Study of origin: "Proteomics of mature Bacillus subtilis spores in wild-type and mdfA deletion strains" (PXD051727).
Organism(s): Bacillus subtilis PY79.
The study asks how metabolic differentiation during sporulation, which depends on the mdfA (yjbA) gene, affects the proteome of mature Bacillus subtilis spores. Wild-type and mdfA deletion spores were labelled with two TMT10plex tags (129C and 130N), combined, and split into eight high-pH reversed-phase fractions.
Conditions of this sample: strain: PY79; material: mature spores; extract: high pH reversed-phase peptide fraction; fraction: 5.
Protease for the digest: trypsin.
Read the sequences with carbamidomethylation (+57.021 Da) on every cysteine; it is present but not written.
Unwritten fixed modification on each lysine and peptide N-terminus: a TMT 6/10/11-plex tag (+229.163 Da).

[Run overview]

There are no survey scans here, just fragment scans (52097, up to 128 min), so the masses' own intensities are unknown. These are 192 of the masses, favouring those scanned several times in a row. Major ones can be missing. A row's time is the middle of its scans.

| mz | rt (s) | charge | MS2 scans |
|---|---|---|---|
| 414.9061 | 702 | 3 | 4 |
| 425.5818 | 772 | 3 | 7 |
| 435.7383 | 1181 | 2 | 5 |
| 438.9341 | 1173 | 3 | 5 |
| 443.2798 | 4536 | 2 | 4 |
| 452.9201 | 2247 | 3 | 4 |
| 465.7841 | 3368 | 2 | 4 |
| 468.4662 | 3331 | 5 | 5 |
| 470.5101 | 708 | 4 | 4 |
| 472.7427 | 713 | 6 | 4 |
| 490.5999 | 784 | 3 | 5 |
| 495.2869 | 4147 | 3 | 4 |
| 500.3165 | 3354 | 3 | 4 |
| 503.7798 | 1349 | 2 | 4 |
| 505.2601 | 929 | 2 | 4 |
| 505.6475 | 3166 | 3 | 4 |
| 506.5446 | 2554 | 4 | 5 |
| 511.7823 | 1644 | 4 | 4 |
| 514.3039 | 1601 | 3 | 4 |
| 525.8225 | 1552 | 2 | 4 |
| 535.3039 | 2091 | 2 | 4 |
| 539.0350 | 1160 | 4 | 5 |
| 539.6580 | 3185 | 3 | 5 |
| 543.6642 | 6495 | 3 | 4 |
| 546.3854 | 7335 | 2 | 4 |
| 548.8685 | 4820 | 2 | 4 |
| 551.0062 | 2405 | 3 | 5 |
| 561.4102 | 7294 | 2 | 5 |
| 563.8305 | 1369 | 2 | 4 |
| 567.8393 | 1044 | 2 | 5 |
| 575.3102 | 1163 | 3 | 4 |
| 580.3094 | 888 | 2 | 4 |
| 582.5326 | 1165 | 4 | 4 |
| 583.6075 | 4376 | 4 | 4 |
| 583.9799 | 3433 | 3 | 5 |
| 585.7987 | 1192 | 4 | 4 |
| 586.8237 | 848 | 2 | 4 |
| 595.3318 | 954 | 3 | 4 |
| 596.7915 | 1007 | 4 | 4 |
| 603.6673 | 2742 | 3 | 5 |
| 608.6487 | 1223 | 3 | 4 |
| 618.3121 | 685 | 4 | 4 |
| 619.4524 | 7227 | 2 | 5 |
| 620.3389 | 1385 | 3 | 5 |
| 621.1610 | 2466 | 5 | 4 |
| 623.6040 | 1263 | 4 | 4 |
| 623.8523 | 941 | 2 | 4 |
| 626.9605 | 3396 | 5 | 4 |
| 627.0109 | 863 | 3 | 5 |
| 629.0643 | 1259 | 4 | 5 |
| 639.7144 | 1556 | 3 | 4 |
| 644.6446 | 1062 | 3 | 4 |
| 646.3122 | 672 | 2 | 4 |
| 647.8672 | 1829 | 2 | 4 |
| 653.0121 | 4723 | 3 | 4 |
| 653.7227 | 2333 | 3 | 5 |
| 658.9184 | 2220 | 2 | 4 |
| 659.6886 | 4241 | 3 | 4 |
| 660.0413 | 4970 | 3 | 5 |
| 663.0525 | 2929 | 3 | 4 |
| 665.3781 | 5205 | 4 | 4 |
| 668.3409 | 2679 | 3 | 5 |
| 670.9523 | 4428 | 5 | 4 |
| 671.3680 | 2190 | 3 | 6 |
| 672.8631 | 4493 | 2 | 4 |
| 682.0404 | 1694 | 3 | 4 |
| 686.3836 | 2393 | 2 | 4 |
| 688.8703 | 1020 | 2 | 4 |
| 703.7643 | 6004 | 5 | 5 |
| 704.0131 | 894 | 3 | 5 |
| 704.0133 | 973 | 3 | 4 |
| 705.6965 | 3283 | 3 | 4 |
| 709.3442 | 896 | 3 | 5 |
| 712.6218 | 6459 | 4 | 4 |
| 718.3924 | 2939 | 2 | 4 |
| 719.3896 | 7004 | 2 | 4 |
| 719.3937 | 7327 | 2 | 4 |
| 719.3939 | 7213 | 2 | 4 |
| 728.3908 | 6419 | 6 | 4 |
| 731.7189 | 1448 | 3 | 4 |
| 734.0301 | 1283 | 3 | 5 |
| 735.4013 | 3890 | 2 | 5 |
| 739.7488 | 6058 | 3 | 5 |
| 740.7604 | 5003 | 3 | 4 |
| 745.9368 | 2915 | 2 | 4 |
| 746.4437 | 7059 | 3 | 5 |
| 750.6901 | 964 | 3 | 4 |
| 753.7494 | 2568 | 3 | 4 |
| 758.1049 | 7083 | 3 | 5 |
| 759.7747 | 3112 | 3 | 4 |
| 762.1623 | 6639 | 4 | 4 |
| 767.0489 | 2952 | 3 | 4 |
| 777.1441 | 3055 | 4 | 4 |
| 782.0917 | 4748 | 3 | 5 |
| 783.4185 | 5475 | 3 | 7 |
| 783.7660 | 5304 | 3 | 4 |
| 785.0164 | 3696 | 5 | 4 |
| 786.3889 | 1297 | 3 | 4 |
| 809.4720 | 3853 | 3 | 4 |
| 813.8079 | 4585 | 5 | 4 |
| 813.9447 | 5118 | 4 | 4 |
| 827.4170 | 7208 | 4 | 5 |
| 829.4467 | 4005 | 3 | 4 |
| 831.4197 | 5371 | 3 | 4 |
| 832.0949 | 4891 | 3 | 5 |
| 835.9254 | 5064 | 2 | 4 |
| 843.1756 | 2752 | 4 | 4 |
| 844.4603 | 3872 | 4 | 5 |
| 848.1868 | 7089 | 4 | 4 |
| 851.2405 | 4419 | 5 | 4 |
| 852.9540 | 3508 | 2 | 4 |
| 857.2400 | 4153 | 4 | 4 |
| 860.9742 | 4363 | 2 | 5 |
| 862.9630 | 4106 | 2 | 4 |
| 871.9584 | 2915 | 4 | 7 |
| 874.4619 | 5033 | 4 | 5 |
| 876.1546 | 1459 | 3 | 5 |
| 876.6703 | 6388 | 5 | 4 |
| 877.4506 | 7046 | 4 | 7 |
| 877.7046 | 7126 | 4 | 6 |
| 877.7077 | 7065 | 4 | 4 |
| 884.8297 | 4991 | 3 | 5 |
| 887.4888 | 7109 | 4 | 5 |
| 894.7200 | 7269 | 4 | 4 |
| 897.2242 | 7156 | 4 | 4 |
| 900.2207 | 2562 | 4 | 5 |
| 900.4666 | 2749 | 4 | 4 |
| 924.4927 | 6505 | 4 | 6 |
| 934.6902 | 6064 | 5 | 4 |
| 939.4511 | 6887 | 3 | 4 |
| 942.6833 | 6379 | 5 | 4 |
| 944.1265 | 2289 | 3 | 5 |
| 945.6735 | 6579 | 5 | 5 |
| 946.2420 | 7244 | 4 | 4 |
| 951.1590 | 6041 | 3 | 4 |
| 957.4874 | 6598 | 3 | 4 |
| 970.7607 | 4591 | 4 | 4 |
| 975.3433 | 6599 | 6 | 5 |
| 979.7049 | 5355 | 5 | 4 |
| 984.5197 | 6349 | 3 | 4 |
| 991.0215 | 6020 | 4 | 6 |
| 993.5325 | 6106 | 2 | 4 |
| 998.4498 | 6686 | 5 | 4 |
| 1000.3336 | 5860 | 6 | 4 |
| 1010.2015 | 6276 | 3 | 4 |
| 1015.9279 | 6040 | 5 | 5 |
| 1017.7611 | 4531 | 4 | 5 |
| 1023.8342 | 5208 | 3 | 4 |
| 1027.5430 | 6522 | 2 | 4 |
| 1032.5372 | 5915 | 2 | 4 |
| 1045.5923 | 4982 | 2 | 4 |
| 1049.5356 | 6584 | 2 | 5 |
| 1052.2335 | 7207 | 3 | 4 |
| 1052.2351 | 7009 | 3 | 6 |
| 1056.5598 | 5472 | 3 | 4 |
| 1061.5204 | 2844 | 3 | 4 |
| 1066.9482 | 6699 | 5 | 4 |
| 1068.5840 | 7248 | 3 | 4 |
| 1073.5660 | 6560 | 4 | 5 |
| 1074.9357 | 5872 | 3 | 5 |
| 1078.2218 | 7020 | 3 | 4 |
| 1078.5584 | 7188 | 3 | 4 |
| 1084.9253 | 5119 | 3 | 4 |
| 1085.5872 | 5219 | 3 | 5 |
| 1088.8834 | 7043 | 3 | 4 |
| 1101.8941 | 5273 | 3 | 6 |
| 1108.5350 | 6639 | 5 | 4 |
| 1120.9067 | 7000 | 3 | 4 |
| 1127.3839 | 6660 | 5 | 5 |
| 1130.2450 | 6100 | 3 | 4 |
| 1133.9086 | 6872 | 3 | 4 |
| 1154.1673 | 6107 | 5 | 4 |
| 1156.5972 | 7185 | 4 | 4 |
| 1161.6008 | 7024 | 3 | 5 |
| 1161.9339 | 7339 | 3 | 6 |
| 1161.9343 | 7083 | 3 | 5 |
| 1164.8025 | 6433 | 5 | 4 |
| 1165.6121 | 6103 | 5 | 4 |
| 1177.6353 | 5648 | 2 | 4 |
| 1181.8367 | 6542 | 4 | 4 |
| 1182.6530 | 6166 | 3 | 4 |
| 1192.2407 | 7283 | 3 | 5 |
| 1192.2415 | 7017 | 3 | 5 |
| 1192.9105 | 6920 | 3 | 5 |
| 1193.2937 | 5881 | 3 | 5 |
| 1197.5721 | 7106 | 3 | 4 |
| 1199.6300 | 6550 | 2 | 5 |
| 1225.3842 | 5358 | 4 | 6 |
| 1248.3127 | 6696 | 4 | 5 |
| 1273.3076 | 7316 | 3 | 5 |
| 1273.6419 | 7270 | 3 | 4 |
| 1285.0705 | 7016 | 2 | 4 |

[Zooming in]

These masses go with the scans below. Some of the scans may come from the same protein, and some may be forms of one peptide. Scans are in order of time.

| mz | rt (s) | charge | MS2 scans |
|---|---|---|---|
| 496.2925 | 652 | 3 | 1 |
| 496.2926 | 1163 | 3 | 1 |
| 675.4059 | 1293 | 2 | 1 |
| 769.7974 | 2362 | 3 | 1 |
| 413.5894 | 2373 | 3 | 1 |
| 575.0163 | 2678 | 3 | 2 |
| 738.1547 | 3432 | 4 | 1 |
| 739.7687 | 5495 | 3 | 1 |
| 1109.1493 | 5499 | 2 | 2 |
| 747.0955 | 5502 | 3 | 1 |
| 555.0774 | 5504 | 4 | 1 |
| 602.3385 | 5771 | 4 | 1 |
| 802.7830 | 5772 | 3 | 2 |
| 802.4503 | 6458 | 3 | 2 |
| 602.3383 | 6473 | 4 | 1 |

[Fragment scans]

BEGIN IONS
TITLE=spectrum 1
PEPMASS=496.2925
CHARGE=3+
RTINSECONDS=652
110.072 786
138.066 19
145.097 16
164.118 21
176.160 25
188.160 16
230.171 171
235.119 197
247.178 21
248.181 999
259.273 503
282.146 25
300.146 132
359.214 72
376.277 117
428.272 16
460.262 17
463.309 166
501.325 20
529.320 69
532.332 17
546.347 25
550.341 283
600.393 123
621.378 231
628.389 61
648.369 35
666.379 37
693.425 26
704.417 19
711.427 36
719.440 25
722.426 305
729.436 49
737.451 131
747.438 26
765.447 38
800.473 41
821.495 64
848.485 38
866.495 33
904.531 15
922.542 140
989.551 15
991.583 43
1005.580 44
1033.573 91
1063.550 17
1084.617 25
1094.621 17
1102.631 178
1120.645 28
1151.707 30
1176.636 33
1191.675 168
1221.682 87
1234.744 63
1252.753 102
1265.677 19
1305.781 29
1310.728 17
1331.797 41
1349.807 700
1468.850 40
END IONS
Shortlist:
* HPTTVTASSK	secure, 99%
Source protein: Glycerol-3-phosphate dehydrogenase [NAD(P)+] (gpsA, P46919)
Fragment ions: 110.072 Imm-H; 230.171 intact tag; 376.277 y1; 460.262 b7-H2O++; 463.309 y2; 532.332 y3-H2O; 550.341 y3; 621.378 y4; 648.369 b4-H2O; 666.379 b4; 704.417 y5-H2O; 722.426 y5; 737.451 a5; 747.438 b5-H2O; 765.447 b5; 821.495 y6; 848.485 b6-H2O; 866.495 b6; 904.531 y7-H2O; 922.542 y7; 1005.580 y8-H2O; 1102.631 y9-H2O; 1120.645 y9

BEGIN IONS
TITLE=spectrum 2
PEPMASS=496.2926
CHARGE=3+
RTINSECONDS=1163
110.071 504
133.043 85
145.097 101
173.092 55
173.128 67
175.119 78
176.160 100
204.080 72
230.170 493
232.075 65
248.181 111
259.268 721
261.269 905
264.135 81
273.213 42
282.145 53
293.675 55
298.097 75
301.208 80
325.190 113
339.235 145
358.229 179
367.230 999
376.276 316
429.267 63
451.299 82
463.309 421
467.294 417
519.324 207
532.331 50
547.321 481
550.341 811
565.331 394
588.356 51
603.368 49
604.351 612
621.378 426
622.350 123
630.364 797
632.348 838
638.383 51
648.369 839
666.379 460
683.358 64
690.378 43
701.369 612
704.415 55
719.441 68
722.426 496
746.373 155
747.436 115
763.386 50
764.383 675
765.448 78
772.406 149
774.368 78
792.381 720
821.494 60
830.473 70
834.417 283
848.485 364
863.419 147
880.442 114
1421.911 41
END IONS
Same precursor as scan 1, but 9 min later. Shared peaks include scan 1's b4, b5, y1, y2, y3, y4, y5 and y6.
Shortlist:
* HPTTVTASSK	secure, 99%
Source protein: Glycerol-3-phosphate dehydrogenase [NAD(P)+] (gpsA, P46919)
Fragment ions: 110.071 Imm-H; 145.097 TA-CO internal; 173.092 TA internal; 230.170 intact tag; 339.235 a1; 367.230 b1; 376.276 y1; 463.309 y2; 532.331 y3-H2O; 547.321 b3-H2O; 550.341 y3; 565.331 b3; 603.368 y4-H2O; 604.351 y4-NH3; 621.378 y4; 638.383 a4; 648.369 b4-H2O; 666.379 b4; 704.415 y5-H2O; 722.426 y5; 747.436 b5-H2O; 765.448 b5; 821.494 y6; 848.485 b6-H2O

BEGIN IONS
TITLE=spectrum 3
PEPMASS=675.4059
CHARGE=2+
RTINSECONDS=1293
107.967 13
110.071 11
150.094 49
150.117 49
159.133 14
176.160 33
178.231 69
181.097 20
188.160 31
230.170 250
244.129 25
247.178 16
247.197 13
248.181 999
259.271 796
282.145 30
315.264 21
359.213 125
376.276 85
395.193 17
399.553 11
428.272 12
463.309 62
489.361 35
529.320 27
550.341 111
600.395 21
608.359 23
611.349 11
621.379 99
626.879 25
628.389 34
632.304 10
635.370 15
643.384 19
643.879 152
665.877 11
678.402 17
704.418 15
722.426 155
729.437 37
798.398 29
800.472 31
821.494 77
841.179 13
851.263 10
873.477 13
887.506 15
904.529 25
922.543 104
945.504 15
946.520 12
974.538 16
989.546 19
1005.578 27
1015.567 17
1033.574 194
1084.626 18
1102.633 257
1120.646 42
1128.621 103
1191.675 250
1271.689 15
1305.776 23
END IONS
Compared with scan 1, this peptide measures about 137.06 Da lighter. Shared peaks include that scan's y1, y2, y3, y4, y5, y6 and y7. Moved by the same mass: that scan's b4 to 529.320 (b3 here), b5 to 628.389 (b4 here), b6 to 729.437 (b5 here).
Shortlist:
* PTTVTASSK	secure, 99%
Source protein: Glycerol-3-phosphate dehydrogenase [NAD(P)+] (gpsA, P46919)
Fragment ions: 230.170 intact tag; 376.276 y1; 428.272 b2; 463.309 y2; 529.320 b3; 550.341 y3; 600.395 a4; 621.379 y4; 628.389 b4; 704.418 y5-H2O; 722.426 y5; 729.437 b5; 800.472 b6; 821.494 y6; 887.506 b7; 904.529 y7-H2O; 922.543 y7; 974.538 b8; 1005.578 y8-H2O

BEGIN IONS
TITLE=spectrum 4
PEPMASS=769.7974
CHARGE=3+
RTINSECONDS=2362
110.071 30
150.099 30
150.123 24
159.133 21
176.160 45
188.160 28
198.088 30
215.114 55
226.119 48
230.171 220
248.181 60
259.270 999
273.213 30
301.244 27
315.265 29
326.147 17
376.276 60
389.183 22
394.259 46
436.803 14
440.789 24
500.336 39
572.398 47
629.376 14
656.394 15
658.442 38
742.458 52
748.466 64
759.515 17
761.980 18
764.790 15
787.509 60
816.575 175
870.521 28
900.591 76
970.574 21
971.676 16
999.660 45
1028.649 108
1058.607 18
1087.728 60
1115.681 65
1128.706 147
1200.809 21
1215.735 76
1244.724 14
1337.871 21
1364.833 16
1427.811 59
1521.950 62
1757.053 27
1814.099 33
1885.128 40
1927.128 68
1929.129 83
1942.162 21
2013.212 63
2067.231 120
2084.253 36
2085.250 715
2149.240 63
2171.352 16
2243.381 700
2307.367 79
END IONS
Shortlist:
* AKEIVESPDM(ox)KK	probable, 90%
Source protein: Small, acid-soluble spore protein H (sspH, O31552)
Fragment ions: 230.171 intact tag; 273.213 a1; 376.276 y1; 394.259 b3++; 440.789 y3++; 500.336 b5++; 748.466 parent-CH4SO+++; 759.515 a3; 787.509 b3; 816.575 y3-CH4SO; 900.591 b4; 999.660 b5; 1028.649 y5-CH4SO; 1115.681 y6-CH4SO; 1128.706 b6; 1215.735 b7; 1244.724 y7-CH4SO; 1427.811 b9; 2307.367 parent

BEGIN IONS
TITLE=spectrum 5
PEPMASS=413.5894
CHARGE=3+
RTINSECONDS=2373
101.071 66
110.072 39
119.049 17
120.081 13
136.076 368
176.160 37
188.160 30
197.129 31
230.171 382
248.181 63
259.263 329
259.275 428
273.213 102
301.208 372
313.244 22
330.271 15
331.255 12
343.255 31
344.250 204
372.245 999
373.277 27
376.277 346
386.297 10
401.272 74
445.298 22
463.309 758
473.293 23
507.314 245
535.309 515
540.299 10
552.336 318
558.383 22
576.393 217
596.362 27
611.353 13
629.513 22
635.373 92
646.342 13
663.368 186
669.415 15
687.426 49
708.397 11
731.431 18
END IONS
Shortlist:
* AAYQLSK	secure, 99%
Source protein: Glycerol-3-phosphate dehydrogenase [NAD(P)+] (gpsA, P46919)
Fragment ions: 101.071 Imm-Q; 136.076 Imm-Y; 230.171 intact tag; 273.213 a1; 301.208 b1; 344.250 a2; 372.245 b2; 376.277 y1; 445.298 y2-H2O; 463.309 y2; 507.314 a3; 535.309 b3; 558.383 y3-H2O; 576.393 y3; 635.373 a4; 646.342 b4-NH3; 663.368 b4; 687.426 y4-NH3

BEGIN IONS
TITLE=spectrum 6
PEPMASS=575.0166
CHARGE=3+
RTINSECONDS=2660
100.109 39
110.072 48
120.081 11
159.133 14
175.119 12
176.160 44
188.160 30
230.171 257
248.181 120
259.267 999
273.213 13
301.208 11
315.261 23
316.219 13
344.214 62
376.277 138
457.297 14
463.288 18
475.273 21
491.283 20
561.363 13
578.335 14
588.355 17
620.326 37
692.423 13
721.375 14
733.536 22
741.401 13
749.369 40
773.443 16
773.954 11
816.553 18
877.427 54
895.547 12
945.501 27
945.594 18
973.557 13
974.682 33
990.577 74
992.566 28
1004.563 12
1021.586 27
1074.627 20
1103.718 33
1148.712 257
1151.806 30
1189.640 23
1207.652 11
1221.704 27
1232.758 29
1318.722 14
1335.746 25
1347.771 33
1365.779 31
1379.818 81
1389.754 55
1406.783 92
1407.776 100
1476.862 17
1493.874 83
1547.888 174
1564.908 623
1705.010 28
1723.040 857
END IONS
Shortlist:
* NFEEQIKK	probable, 90%
Source protein: Uncharacterized protein YwrJ (ywrJ, O05223)
Fragment ions: 120.081 Imm-F; 230.171 intact tag; 316.219 a1; 344.214 b1; 376.277 y1; 463.288 a2; 491.283 b2; 620.326 b3; 721.375 a4; 733.536 y2; 749.369 b4; 877.427 b5; 974.682 y4; 1103.718 y5; 1232.758 y6; 1347.771 b7; 1723.040 parent

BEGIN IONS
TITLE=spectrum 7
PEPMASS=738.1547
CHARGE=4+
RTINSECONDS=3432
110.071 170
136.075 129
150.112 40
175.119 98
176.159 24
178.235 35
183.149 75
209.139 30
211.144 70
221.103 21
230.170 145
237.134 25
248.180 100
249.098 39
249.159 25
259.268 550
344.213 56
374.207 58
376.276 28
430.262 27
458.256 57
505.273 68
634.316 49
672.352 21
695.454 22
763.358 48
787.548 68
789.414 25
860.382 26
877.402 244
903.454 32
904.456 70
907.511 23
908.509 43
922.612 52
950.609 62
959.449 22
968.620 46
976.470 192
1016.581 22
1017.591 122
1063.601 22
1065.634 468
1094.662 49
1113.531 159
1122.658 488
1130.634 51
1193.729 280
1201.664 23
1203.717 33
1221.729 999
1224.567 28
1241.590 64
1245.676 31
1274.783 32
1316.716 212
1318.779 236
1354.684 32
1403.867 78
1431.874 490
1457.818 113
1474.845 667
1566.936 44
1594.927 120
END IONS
Shortlist:
* KVTYN(deam)GVPIYIQHVNEETGTAR via the M+1 peak	probable, 90%
Source protein: Small, acid-soluble spore protein H (sspH, O31552)
Fragment ions: 110.071 Imm-H; 136.075 Imm-Y; 175.119 y1; 183.149 PI-CO internal; 209.139 HV-CO internal; 211.144 PI internal; 230.170 intact tag; 237.134 HV internal; 374.207 PIY internal; 505.273 y5; 634.316 y6; 763.358 y7; 787.548 b3; 860.382 y8-NH3; 877.402 y8; 922.612 a4; 950.609 b4; 959.449 y9-NH3; 976.470 y9; 1065.634 b5; 1094.662 a6; 1113.531 y10; 1122.658 b6; 1193.729 a7; 1203.717 b7-H2O; 1221.729 b7; 1224.567 y11-NH3; 1241.590 y11; 1318.779 b8; 1354.684 y12; 1403.867 a9; 1431.874 b9; 1566.936 a10; 1594.927 b10

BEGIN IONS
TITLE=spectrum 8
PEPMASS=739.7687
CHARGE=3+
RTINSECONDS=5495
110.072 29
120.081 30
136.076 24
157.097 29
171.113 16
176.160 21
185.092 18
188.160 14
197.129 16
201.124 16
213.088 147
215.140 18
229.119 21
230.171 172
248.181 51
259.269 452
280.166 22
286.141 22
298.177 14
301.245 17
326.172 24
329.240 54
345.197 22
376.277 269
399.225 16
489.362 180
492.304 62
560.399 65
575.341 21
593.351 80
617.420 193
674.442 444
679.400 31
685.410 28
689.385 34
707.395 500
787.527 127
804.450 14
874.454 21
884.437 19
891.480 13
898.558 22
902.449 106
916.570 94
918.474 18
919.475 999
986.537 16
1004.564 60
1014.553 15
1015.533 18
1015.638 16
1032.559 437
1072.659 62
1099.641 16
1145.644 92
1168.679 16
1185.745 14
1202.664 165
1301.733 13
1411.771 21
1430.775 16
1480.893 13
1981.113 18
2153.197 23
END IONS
Shortlist:
* VYTNPDIIGVEIGGALK	secure, 99%
Source protein: Glycerol-3-phosphate dehydrogenase [NAD(P)+] (gpsA, P46919)
Fragment ions: 136.076 Imm-Y; 157.097 GV internal; 171.113 IG internal; 185.092 PD-CO internal; 201.124 DI-CO internal; 213.088 PD internal; 229.119 DI internal; 230.171 intact tag; 286.141 GVE internal; 301.245 a1; 326.172 PDI internal; 329.240 b1; 376.277 y1; 399.225 DIIG internal; 489.362 y2; 492.304 b2; 560.399 y3; 575.341 b3-H2O; 593.351 b3; 617.420 y4; 674.442 y5; 679.400 a4; 689.385 b4-H2O; 707.395 b4; 787.527 y6; 804.450 b5; 891.480 a6; 898.558 y7-H2O; 902.449 b6-NH3; 916.570 y7; 919.475 b6; 1004.564 a7; 1014.553 b7-H2O; 1015.533 b7-NH3; 1015.638 y8; 1032.559 b7; 1072.659 y9; 1145.644 b8; 1185.745 y10; 1202.664 b9; 1301.733 b10; 1430.775 b11

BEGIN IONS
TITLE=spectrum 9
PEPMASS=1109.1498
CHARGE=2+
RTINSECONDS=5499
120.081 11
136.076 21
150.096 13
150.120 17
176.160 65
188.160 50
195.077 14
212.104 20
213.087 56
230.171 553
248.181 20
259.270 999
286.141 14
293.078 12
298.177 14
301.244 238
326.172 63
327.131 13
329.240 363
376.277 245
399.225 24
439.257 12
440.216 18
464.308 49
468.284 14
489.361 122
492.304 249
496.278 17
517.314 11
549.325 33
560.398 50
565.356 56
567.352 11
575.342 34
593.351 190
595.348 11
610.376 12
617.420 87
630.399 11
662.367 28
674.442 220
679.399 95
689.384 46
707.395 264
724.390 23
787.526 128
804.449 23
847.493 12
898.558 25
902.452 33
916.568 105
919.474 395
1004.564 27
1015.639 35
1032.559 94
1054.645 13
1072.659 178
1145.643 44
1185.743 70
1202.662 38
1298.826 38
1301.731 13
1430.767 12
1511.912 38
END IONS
The same neutral mass as scan 8, at another charge and at about the same time. Recurring here: scan 8's y3, y4, y5, y6, y7, y8, y9 and y10.
Shortlist:
* VYTNPDIIGVEIGGALK	secure, 99%
Source protein: Glycerol-3-phosphate dehydrogenase [NAD(P)+] (gpsA, P46919)
Fragment ions: 136.076 Imm-Y; 212.104 NP internal; 213.087 PD internal; 230.171 intact tag; 286.141 GVE internal; 301.244 a1; 326.172 PDI internal; 327.131 NPD internal; 329.240 b1; 376.277 y1; 399.225 DIIG internal; 439.257 PDII internal; 440.216 NPDI internal; 464.308 a2; 489.361 y2; 492.304 b2; 496.278 PDIIG internal; 560.398 y3; 565.356 a3; 575.342 b3-H2O; 593.351 b3; 595.348 PDIIGV internal; 617.420 y4; 674.442 y5; 679.399 a4; 689.384 b4-H2O; 707.395 b4; 787.526 y6; 804.449 b5; 898.558 y7-H2O; 902.452 b6-NH3; 916.568 y7; 919.474 b6; 1004.564 a7; 1015.639 y8; 1032.559 b7; 1054.645 y9-H2O; 1072.659 y9; 1145.643 b8; 1185.743 y10; 1202.662 b9; 1298.826 y11; 1301.731 b10; 1430.767 b11

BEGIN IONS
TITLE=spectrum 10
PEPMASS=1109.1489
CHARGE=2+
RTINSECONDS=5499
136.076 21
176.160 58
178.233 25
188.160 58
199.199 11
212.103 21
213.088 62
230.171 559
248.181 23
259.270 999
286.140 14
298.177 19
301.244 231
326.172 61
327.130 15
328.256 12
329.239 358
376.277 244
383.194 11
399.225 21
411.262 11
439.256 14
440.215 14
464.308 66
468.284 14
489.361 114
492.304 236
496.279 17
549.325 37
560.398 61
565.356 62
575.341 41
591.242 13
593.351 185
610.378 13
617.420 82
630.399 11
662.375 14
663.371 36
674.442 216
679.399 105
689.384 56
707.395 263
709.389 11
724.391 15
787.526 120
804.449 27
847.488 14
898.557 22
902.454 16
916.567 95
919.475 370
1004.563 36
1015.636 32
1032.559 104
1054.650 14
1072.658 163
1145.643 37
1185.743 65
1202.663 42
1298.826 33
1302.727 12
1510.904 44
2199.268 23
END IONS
Same neutral mass as scan 8, in a different charge state and at about the same time. Recurring here: that scan's y3, y4, y5, y6, y7, y8, y9 and y10.
Shortlist:
* VYTNPDIIGVEIGGALK	secure, 99%
Source protein: Glycerol-3-phosphate dehydrogenase [NAD(P)+] (gpsA, P46919)
Fragment ions: 136.076 Imm-Y; 212.103 NP internal; 213.088 PD internal; 230.171 intact tag; 286.140 GVE internal; 301.244 a1; 326.172 PDI internal; 327.130 NPD internal; 329.239 b1; 376.277 y1; 399.225 DIIG internal; 439.256 PDII internal; 440.215 NPDI internal; 464.308 a2; 489.361 y2; 492.304 b2; 496.279 PDIIG internal; 560.398 y3; 565.356 a3; 575.341 b3-H2O; 593.351 b3; 617.420 y4; 674.442 y5; 679.399 a4; 689.384 b4-H2O; 707.395 b4; 787.526 y6; 804.449 b5; 898.557 y7-H2O; 902.454 b6-NH3; 916.567 y7; 919.475 b6; 1004.563 a7; 1015.636 y8; 1032.559 b7; 1054.650 y9-H2O; 1072.658 y9; 1145.643 b8; 1185.743 y10; 1202.663 b9; 1298.826 y11; 1510.904 y13

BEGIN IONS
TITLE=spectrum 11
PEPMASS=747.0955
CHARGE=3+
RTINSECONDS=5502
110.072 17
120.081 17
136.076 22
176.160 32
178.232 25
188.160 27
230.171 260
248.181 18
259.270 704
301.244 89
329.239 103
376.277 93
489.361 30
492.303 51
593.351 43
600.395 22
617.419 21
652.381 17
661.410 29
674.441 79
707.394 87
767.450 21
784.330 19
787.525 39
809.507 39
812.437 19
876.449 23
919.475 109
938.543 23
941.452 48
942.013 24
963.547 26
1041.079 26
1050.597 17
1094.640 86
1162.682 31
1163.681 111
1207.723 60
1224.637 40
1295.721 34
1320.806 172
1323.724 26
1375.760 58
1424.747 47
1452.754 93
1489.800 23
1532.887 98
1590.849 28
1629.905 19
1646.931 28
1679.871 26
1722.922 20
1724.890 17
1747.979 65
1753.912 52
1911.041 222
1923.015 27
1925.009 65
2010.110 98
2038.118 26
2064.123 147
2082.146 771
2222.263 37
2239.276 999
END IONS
Relative to scan 9, the neutral mass is about 21.98 Da heavier. The peaks in common include scan 9's b3, b4, b6, y1, y2, y4, y5 and y6. Moved by the same mass: scan 9's b11 to 1452.754, y7 to 938.543, y9 to 1094.640, y10 to 1207.723, y11 to 1320.806.
Shortlist:
* VYTNPDIIGVEIGGALK + a sodium ion in place of a proton (+21.982 Da) (site open)	probable, 90%
Source protein: Glycerol-3-phosphate dehydrogenase [NAD(P)+] (gpsA, P46919)
Fragment ions: 136.076 Imm-Y; 230.171 intact tag; 301.244 a1; 329.239 b1; 376.277 y1; 489.361 y2; 492.303 b2; 593.351 b3; 600.395 y4-NH3; 617.419 y4; 674.441 y5; 707.394 b4; 787.525 y6; 919.475 b6; 938.543 y7; 1094.640 y9; 1207.723 y10; 1320.806 y11; 1452.754 b11; 1532.887 y13; 1629.905 y14-NH3; 1646.931 y14; 1679.871 b14; 1747.979 y15; 1911.041 y16; 2239.276 parent

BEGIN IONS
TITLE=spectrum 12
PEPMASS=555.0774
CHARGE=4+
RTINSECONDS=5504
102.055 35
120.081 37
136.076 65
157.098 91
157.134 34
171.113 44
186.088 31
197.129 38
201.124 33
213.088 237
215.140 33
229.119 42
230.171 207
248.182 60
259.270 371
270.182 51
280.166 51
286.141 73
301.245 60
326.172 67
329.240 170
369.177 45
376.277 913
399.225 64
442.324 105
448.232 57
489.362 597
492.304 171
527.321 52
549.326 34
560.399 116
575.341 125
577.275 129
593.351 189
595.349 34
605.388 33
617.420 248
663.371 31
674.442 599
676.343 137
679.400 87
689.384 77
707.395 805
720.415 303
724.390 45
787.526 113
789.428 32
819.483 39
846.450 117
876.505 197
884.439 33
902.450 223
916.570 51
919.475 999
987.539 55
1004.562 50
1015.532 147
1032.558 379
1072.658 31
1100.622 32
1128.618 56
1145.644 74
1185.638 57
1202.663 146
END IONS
The same neutral mass as scan 10, in a different charge state and at about the same time. Shared peaks include that scan's y1, y2, y3, y4, y5, y6, y7 and y9.
Shortlist:
* VYTNPDIIGVEIGGALK	secure, 99%
Source protein: Glycerol-3-phosphate dehydrogenase [NAD(P)+] (gpsA, P46919)
Fragment ions: 102.055 Imm-E; 136.076 Imm-Y; 157.098 GV internal; 171.113 IG internal; 186.088 GGA internal; 201.124 DI-CO internal; 213.088 PD internal; 229.119 DI internal; 230.171 intact tag; 270.182 IGV internal; 286.141 GVE internal; 301.245 a1; 326.172 PDI internal; 329.240 b1; 376.277 y1; 399.225 DIIG internal; 489.362 y2; 492.304 b2; 560.399 y3; 575.341 b3-H2O; 593.351 b3; 595.349 PDIIGV internal; 617.420 y4; 674.442 y5; 679.400 a4; 689.384 b4-H2O; 707.395 b4; 787.526 y6; 902.450 b6-NH3; 916.570 y7; 919.475 b6; 1004.562 a7; 1015.532 b7-NH3; 1032.558 b7; 1072.658 y9; 1128.618 b8-NH3; 1145.644 b8; 1185.638 b9-NH3; 1202.663 b9
Probably mixed in: VLYDVGLVESWR, 3+, precursor 555.65. Ions: 442.324 b2; 448.232 y3; 577.275 y4; 605.388 b3; 676.343 y5; 720.415 b4; 789.428 y6; 819.483 b5; 846.450 y7; 876.505 b6

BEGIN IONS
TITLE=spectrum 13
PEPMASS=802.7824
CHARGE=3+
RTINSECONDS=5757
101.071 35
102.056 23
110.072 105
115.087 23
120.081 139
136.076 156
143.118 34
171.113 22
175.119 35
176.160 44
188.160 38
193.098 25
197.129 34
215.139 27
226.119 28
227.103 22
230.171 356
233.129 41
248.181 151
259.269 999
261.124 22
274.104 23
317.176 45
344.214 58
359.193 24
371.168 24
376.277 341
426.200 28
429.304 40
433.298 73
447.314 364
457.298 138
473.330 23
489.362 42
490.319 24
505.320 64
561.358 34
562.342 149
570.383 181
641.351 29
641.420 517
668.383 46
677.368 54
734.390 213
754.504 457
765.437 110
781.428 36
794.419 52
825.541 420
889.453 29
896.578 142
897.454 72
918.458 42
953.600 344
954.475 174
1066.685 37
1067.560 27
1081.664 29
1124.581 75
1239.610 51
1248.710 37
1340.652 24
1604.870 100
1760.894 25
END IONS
Shortlist:
* NIIALAAGITDGLGYGDN(deam)AK	secure, 99%
Source protein: Glycerol-3-phosphate dehydrogenase [NAD(P)+] (gpsA, P46919)
Fragment ions: 136.076 Imm-Y; 143.118 GI-CO internal; 171.113 GI internal; 197.129 IT-H2O internal; 215.139 IT internal; 230.171 intact tag; 274.104 TDG internal; 344.214 b1; 376.277 y1; 429.304 a2; 447.314 y2; 457.298 b2; 562.342 y3; 570.383 b3; 641.420 b4; 677.368 y4; 734.390 y5; 754.504 b5; 825.541 b6; 896.578 b7; 897.454 y6; 953.600 b8; 954.475 y7; 1066.685 b9; 1067.560 y8; 1124.581 y9; 1239.610 y10; 1340.652 y11

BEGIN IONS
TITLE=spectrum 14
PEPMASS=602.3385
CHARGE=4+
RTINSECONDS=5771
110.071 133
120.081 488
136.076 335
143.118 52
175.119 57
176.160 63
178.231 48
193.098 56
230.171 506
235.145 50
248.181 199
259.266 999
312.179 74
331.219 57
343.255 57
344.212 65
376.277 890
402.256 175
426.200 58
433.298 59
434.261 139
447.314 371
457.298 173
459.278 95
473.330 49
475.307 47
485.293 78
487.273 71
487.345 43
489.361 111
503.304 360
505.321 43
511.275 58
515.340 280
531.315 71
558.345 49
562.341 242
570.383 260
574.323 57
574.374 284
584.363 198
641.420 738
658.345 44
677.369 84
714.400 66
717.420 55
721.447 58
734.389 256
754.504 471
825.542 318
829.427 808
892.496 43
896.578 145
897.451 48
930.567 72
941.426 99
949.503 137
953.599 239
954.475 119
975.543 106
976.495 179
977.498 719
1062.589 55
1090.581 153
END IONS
Same neutral mass as scan 13, at another charge and at about the same time. Recurring here: that scan's b8, y1, y2, y3, y4, y5, y6 and y7.
Shortlist:
* NIIALAAGITDGLGYGDN(deam)AK	secure, 99%
Source protein: Glycerol-3-phosphate dehydrogenase [NAD(P)+] (gpsA, P46919)
Fragment ions: 136.076 Imm-Y; 230.171 intact tag; 344.212 b1; 376.277 y1; 447.314 y2; 457.298 b2; 562.341 y3; 570.383 b3; 641.420 b4; 677.369 y4; 734.389 y5; 754.504 b5; 825.542 b6; 896.578 b7; 897.451 y6; 953.599 b8; 954.475 y7

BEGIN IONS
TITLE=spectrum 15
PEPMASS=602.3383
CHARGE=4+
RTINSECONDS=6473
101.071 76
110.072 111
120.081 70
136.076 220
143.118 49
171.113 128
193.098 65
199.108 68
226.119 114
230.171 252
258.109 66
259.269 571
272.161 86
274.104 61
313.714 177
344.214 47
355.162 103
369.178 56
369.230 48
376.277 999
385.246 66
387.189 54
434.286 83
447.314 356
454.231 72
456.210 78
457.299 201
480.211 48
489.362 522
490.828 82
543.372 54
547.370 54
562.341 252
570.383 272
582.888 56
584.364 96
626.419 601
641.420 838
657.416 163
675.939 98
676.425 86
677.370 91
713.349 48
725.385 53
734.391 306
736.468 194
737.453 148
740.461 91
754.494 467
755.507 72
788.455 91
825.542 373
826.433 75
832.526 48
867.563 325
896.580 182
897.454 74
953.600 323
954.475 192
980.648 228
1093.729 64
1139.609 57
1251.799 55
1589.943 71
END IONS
The same precursor as scan 14, but 12 min later. Shared peaks include scan 14's b8, y1, y2, y3, y4, y5, y6 and y7.
Shortlist:
* NIIALAAGITDGLGYGDN(deam)AK	secure, 99%
Source protein: Glycerol-3-phosphate dehydrogenase [NAD(P)+] (gpsA, P46919)
Fragment ions: 136.076 Imm-Y; 143.118 GI-CO internal; 171.113 GI internal; 230.171 intact tag; 272.161 GIT internal; 274.104 TDG internal; 344.214 b1; 376.277 y1; 387.189 GITD internal; 447.314 y2; 457.299 b2; 562.341 y3; 570.383 b3; 641.420 b4; 677.370 y4; 734.391 y5; 825.542 b6; 896.580 b7; 897.454 y6; 953.600 b8; 954.475 y7

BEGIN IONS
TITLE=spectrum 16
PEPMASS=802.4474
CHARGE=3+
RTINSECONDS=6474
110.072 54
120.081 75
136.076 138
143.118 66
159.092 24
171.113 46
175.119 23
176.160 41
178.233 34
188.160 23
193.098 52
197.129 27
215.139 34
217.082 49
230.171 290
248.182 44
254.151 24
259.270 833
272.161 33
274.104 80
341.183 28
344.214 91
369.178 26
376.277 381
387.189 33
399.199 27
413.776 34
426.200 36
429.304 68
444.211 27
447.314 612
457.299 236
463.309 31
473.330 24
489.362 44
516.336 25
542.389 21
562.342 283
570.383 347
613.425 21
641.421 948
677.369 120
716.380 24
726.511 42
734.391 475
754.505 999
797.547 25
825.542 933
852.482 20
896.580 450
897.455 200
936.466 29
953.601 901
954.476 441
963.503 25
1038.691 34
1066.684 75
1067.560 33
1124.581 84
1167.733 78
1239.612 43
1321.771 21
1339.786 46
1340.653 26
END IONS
Relative to scan 15, the neutral mass is about 1.00 Da lighter. Shared peaks include scan 15's b2, b3, b4, b6, b7, b8, y1 and y2.
Shortlist:
* NIIALAAGITDGLGYGDNAK	uncertain, 60%
* NIIALAAGITDGLGYGNDAK	outside chance, 30%
Source protein: Glycerol-3-phosphate dehydrogenase [NAD(P)+] (gpsA, P46919), if the peptide is right
Fragment ions, taking the likeliest candidate: 136.076 Imm-Y; 143.118 GI-CO internal; 171.113 GI internal; 197.129 IT-H2O internal; 215.139 IT internal; 217.082 TD internal; 230.171 intact tag; 254.151 GIT-H2O internal; 272.161 GIT internal; 274.104 TDG internal; 344.214 b1; 376.277 y1; 387.189 GITD internal; 429.304 a2; 447.314 y2; 457.299 b2; 542.389 a3; 570.383 b3; 613.425 a4; 641.421 b4; 716.380 y5-NH3; 726.511 a5; 754.505 b5; 797.547 a6; 825.542 b6; 896.580 b7; 936.466 y7-NH3; 953.601 b8; 1038.691 a9; 1066.684 b9; 1167.733 b10; 1321.771 b12-H2O; 1339.786 b12

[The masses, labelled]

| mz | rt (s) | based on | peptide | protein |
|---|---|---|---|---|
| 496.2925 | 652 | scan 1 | HPTTVTASSK | gpsA |
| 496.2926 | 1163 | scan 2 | HPTTVTASSK | gpsA |
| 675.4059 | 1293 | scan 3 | PTTVTASSK | gpsA |
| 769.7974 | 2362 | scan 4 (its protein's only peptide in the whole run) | AKEIVESPDM(ox)KK | sspH (rests on one peptide) |
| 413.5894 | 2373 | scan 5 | AAYQLSK | gpsA |
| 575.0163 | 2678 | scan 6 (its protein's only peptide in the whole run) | NFEEQIKK | ywrJ (rests on one peptide) |
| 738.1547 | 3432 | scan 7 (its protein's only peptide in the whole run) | KVTYN(deam)GVPIYIQHVNEETGTAR via the M+1 peak | sspH (rests on one peptide) |
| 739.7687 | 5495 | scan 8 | VYTNPDIIGVEIGGALK | gpsA |
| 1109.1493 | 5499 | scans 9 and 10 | VYTNPDIIGVEIGGALK | gpsA |
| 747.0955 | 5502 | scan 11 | VYTNPDIIGVEIGGALK + a sodium ion in place of a proton (+21.982 Da) (site open) | gpsA |
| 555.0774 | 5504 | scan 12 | VYTNPDIIGVEIGGALK | gpsA |
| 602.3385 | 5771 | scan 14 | NIIALAAGITDGLGYGDN(deam)AK | gpsA |
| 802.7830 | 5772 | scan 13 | NIIALAAGITDGLGYGDN(deam)AK | gpsA |
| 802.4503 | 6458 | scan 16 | NIIALAAGITDGLGYGDNAK (uncertain) | gpsA, if the peptide is right |
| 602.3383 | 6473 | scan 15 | NIIALAAGITDGLGYGDN(deam)AK | gpsA |

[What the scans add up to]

- Scans 1, 2, 3, 5, 8, 9, 10, 11, 12, 13, 14 and 15: 5 peptides of Glycerol-3-phosphate dehydrogenase [NAD(P)+] (gpsA, P46919). These scans cover residues 148-157, 176-212 and 289-295 of its 345 residues. Scan 16 may belong here too.
- Scans 4 and 7: 2 peptides of Small, acid-soluble spore protein H (sspH, O31552). These scans cover residues 6-38 of its 59 residues.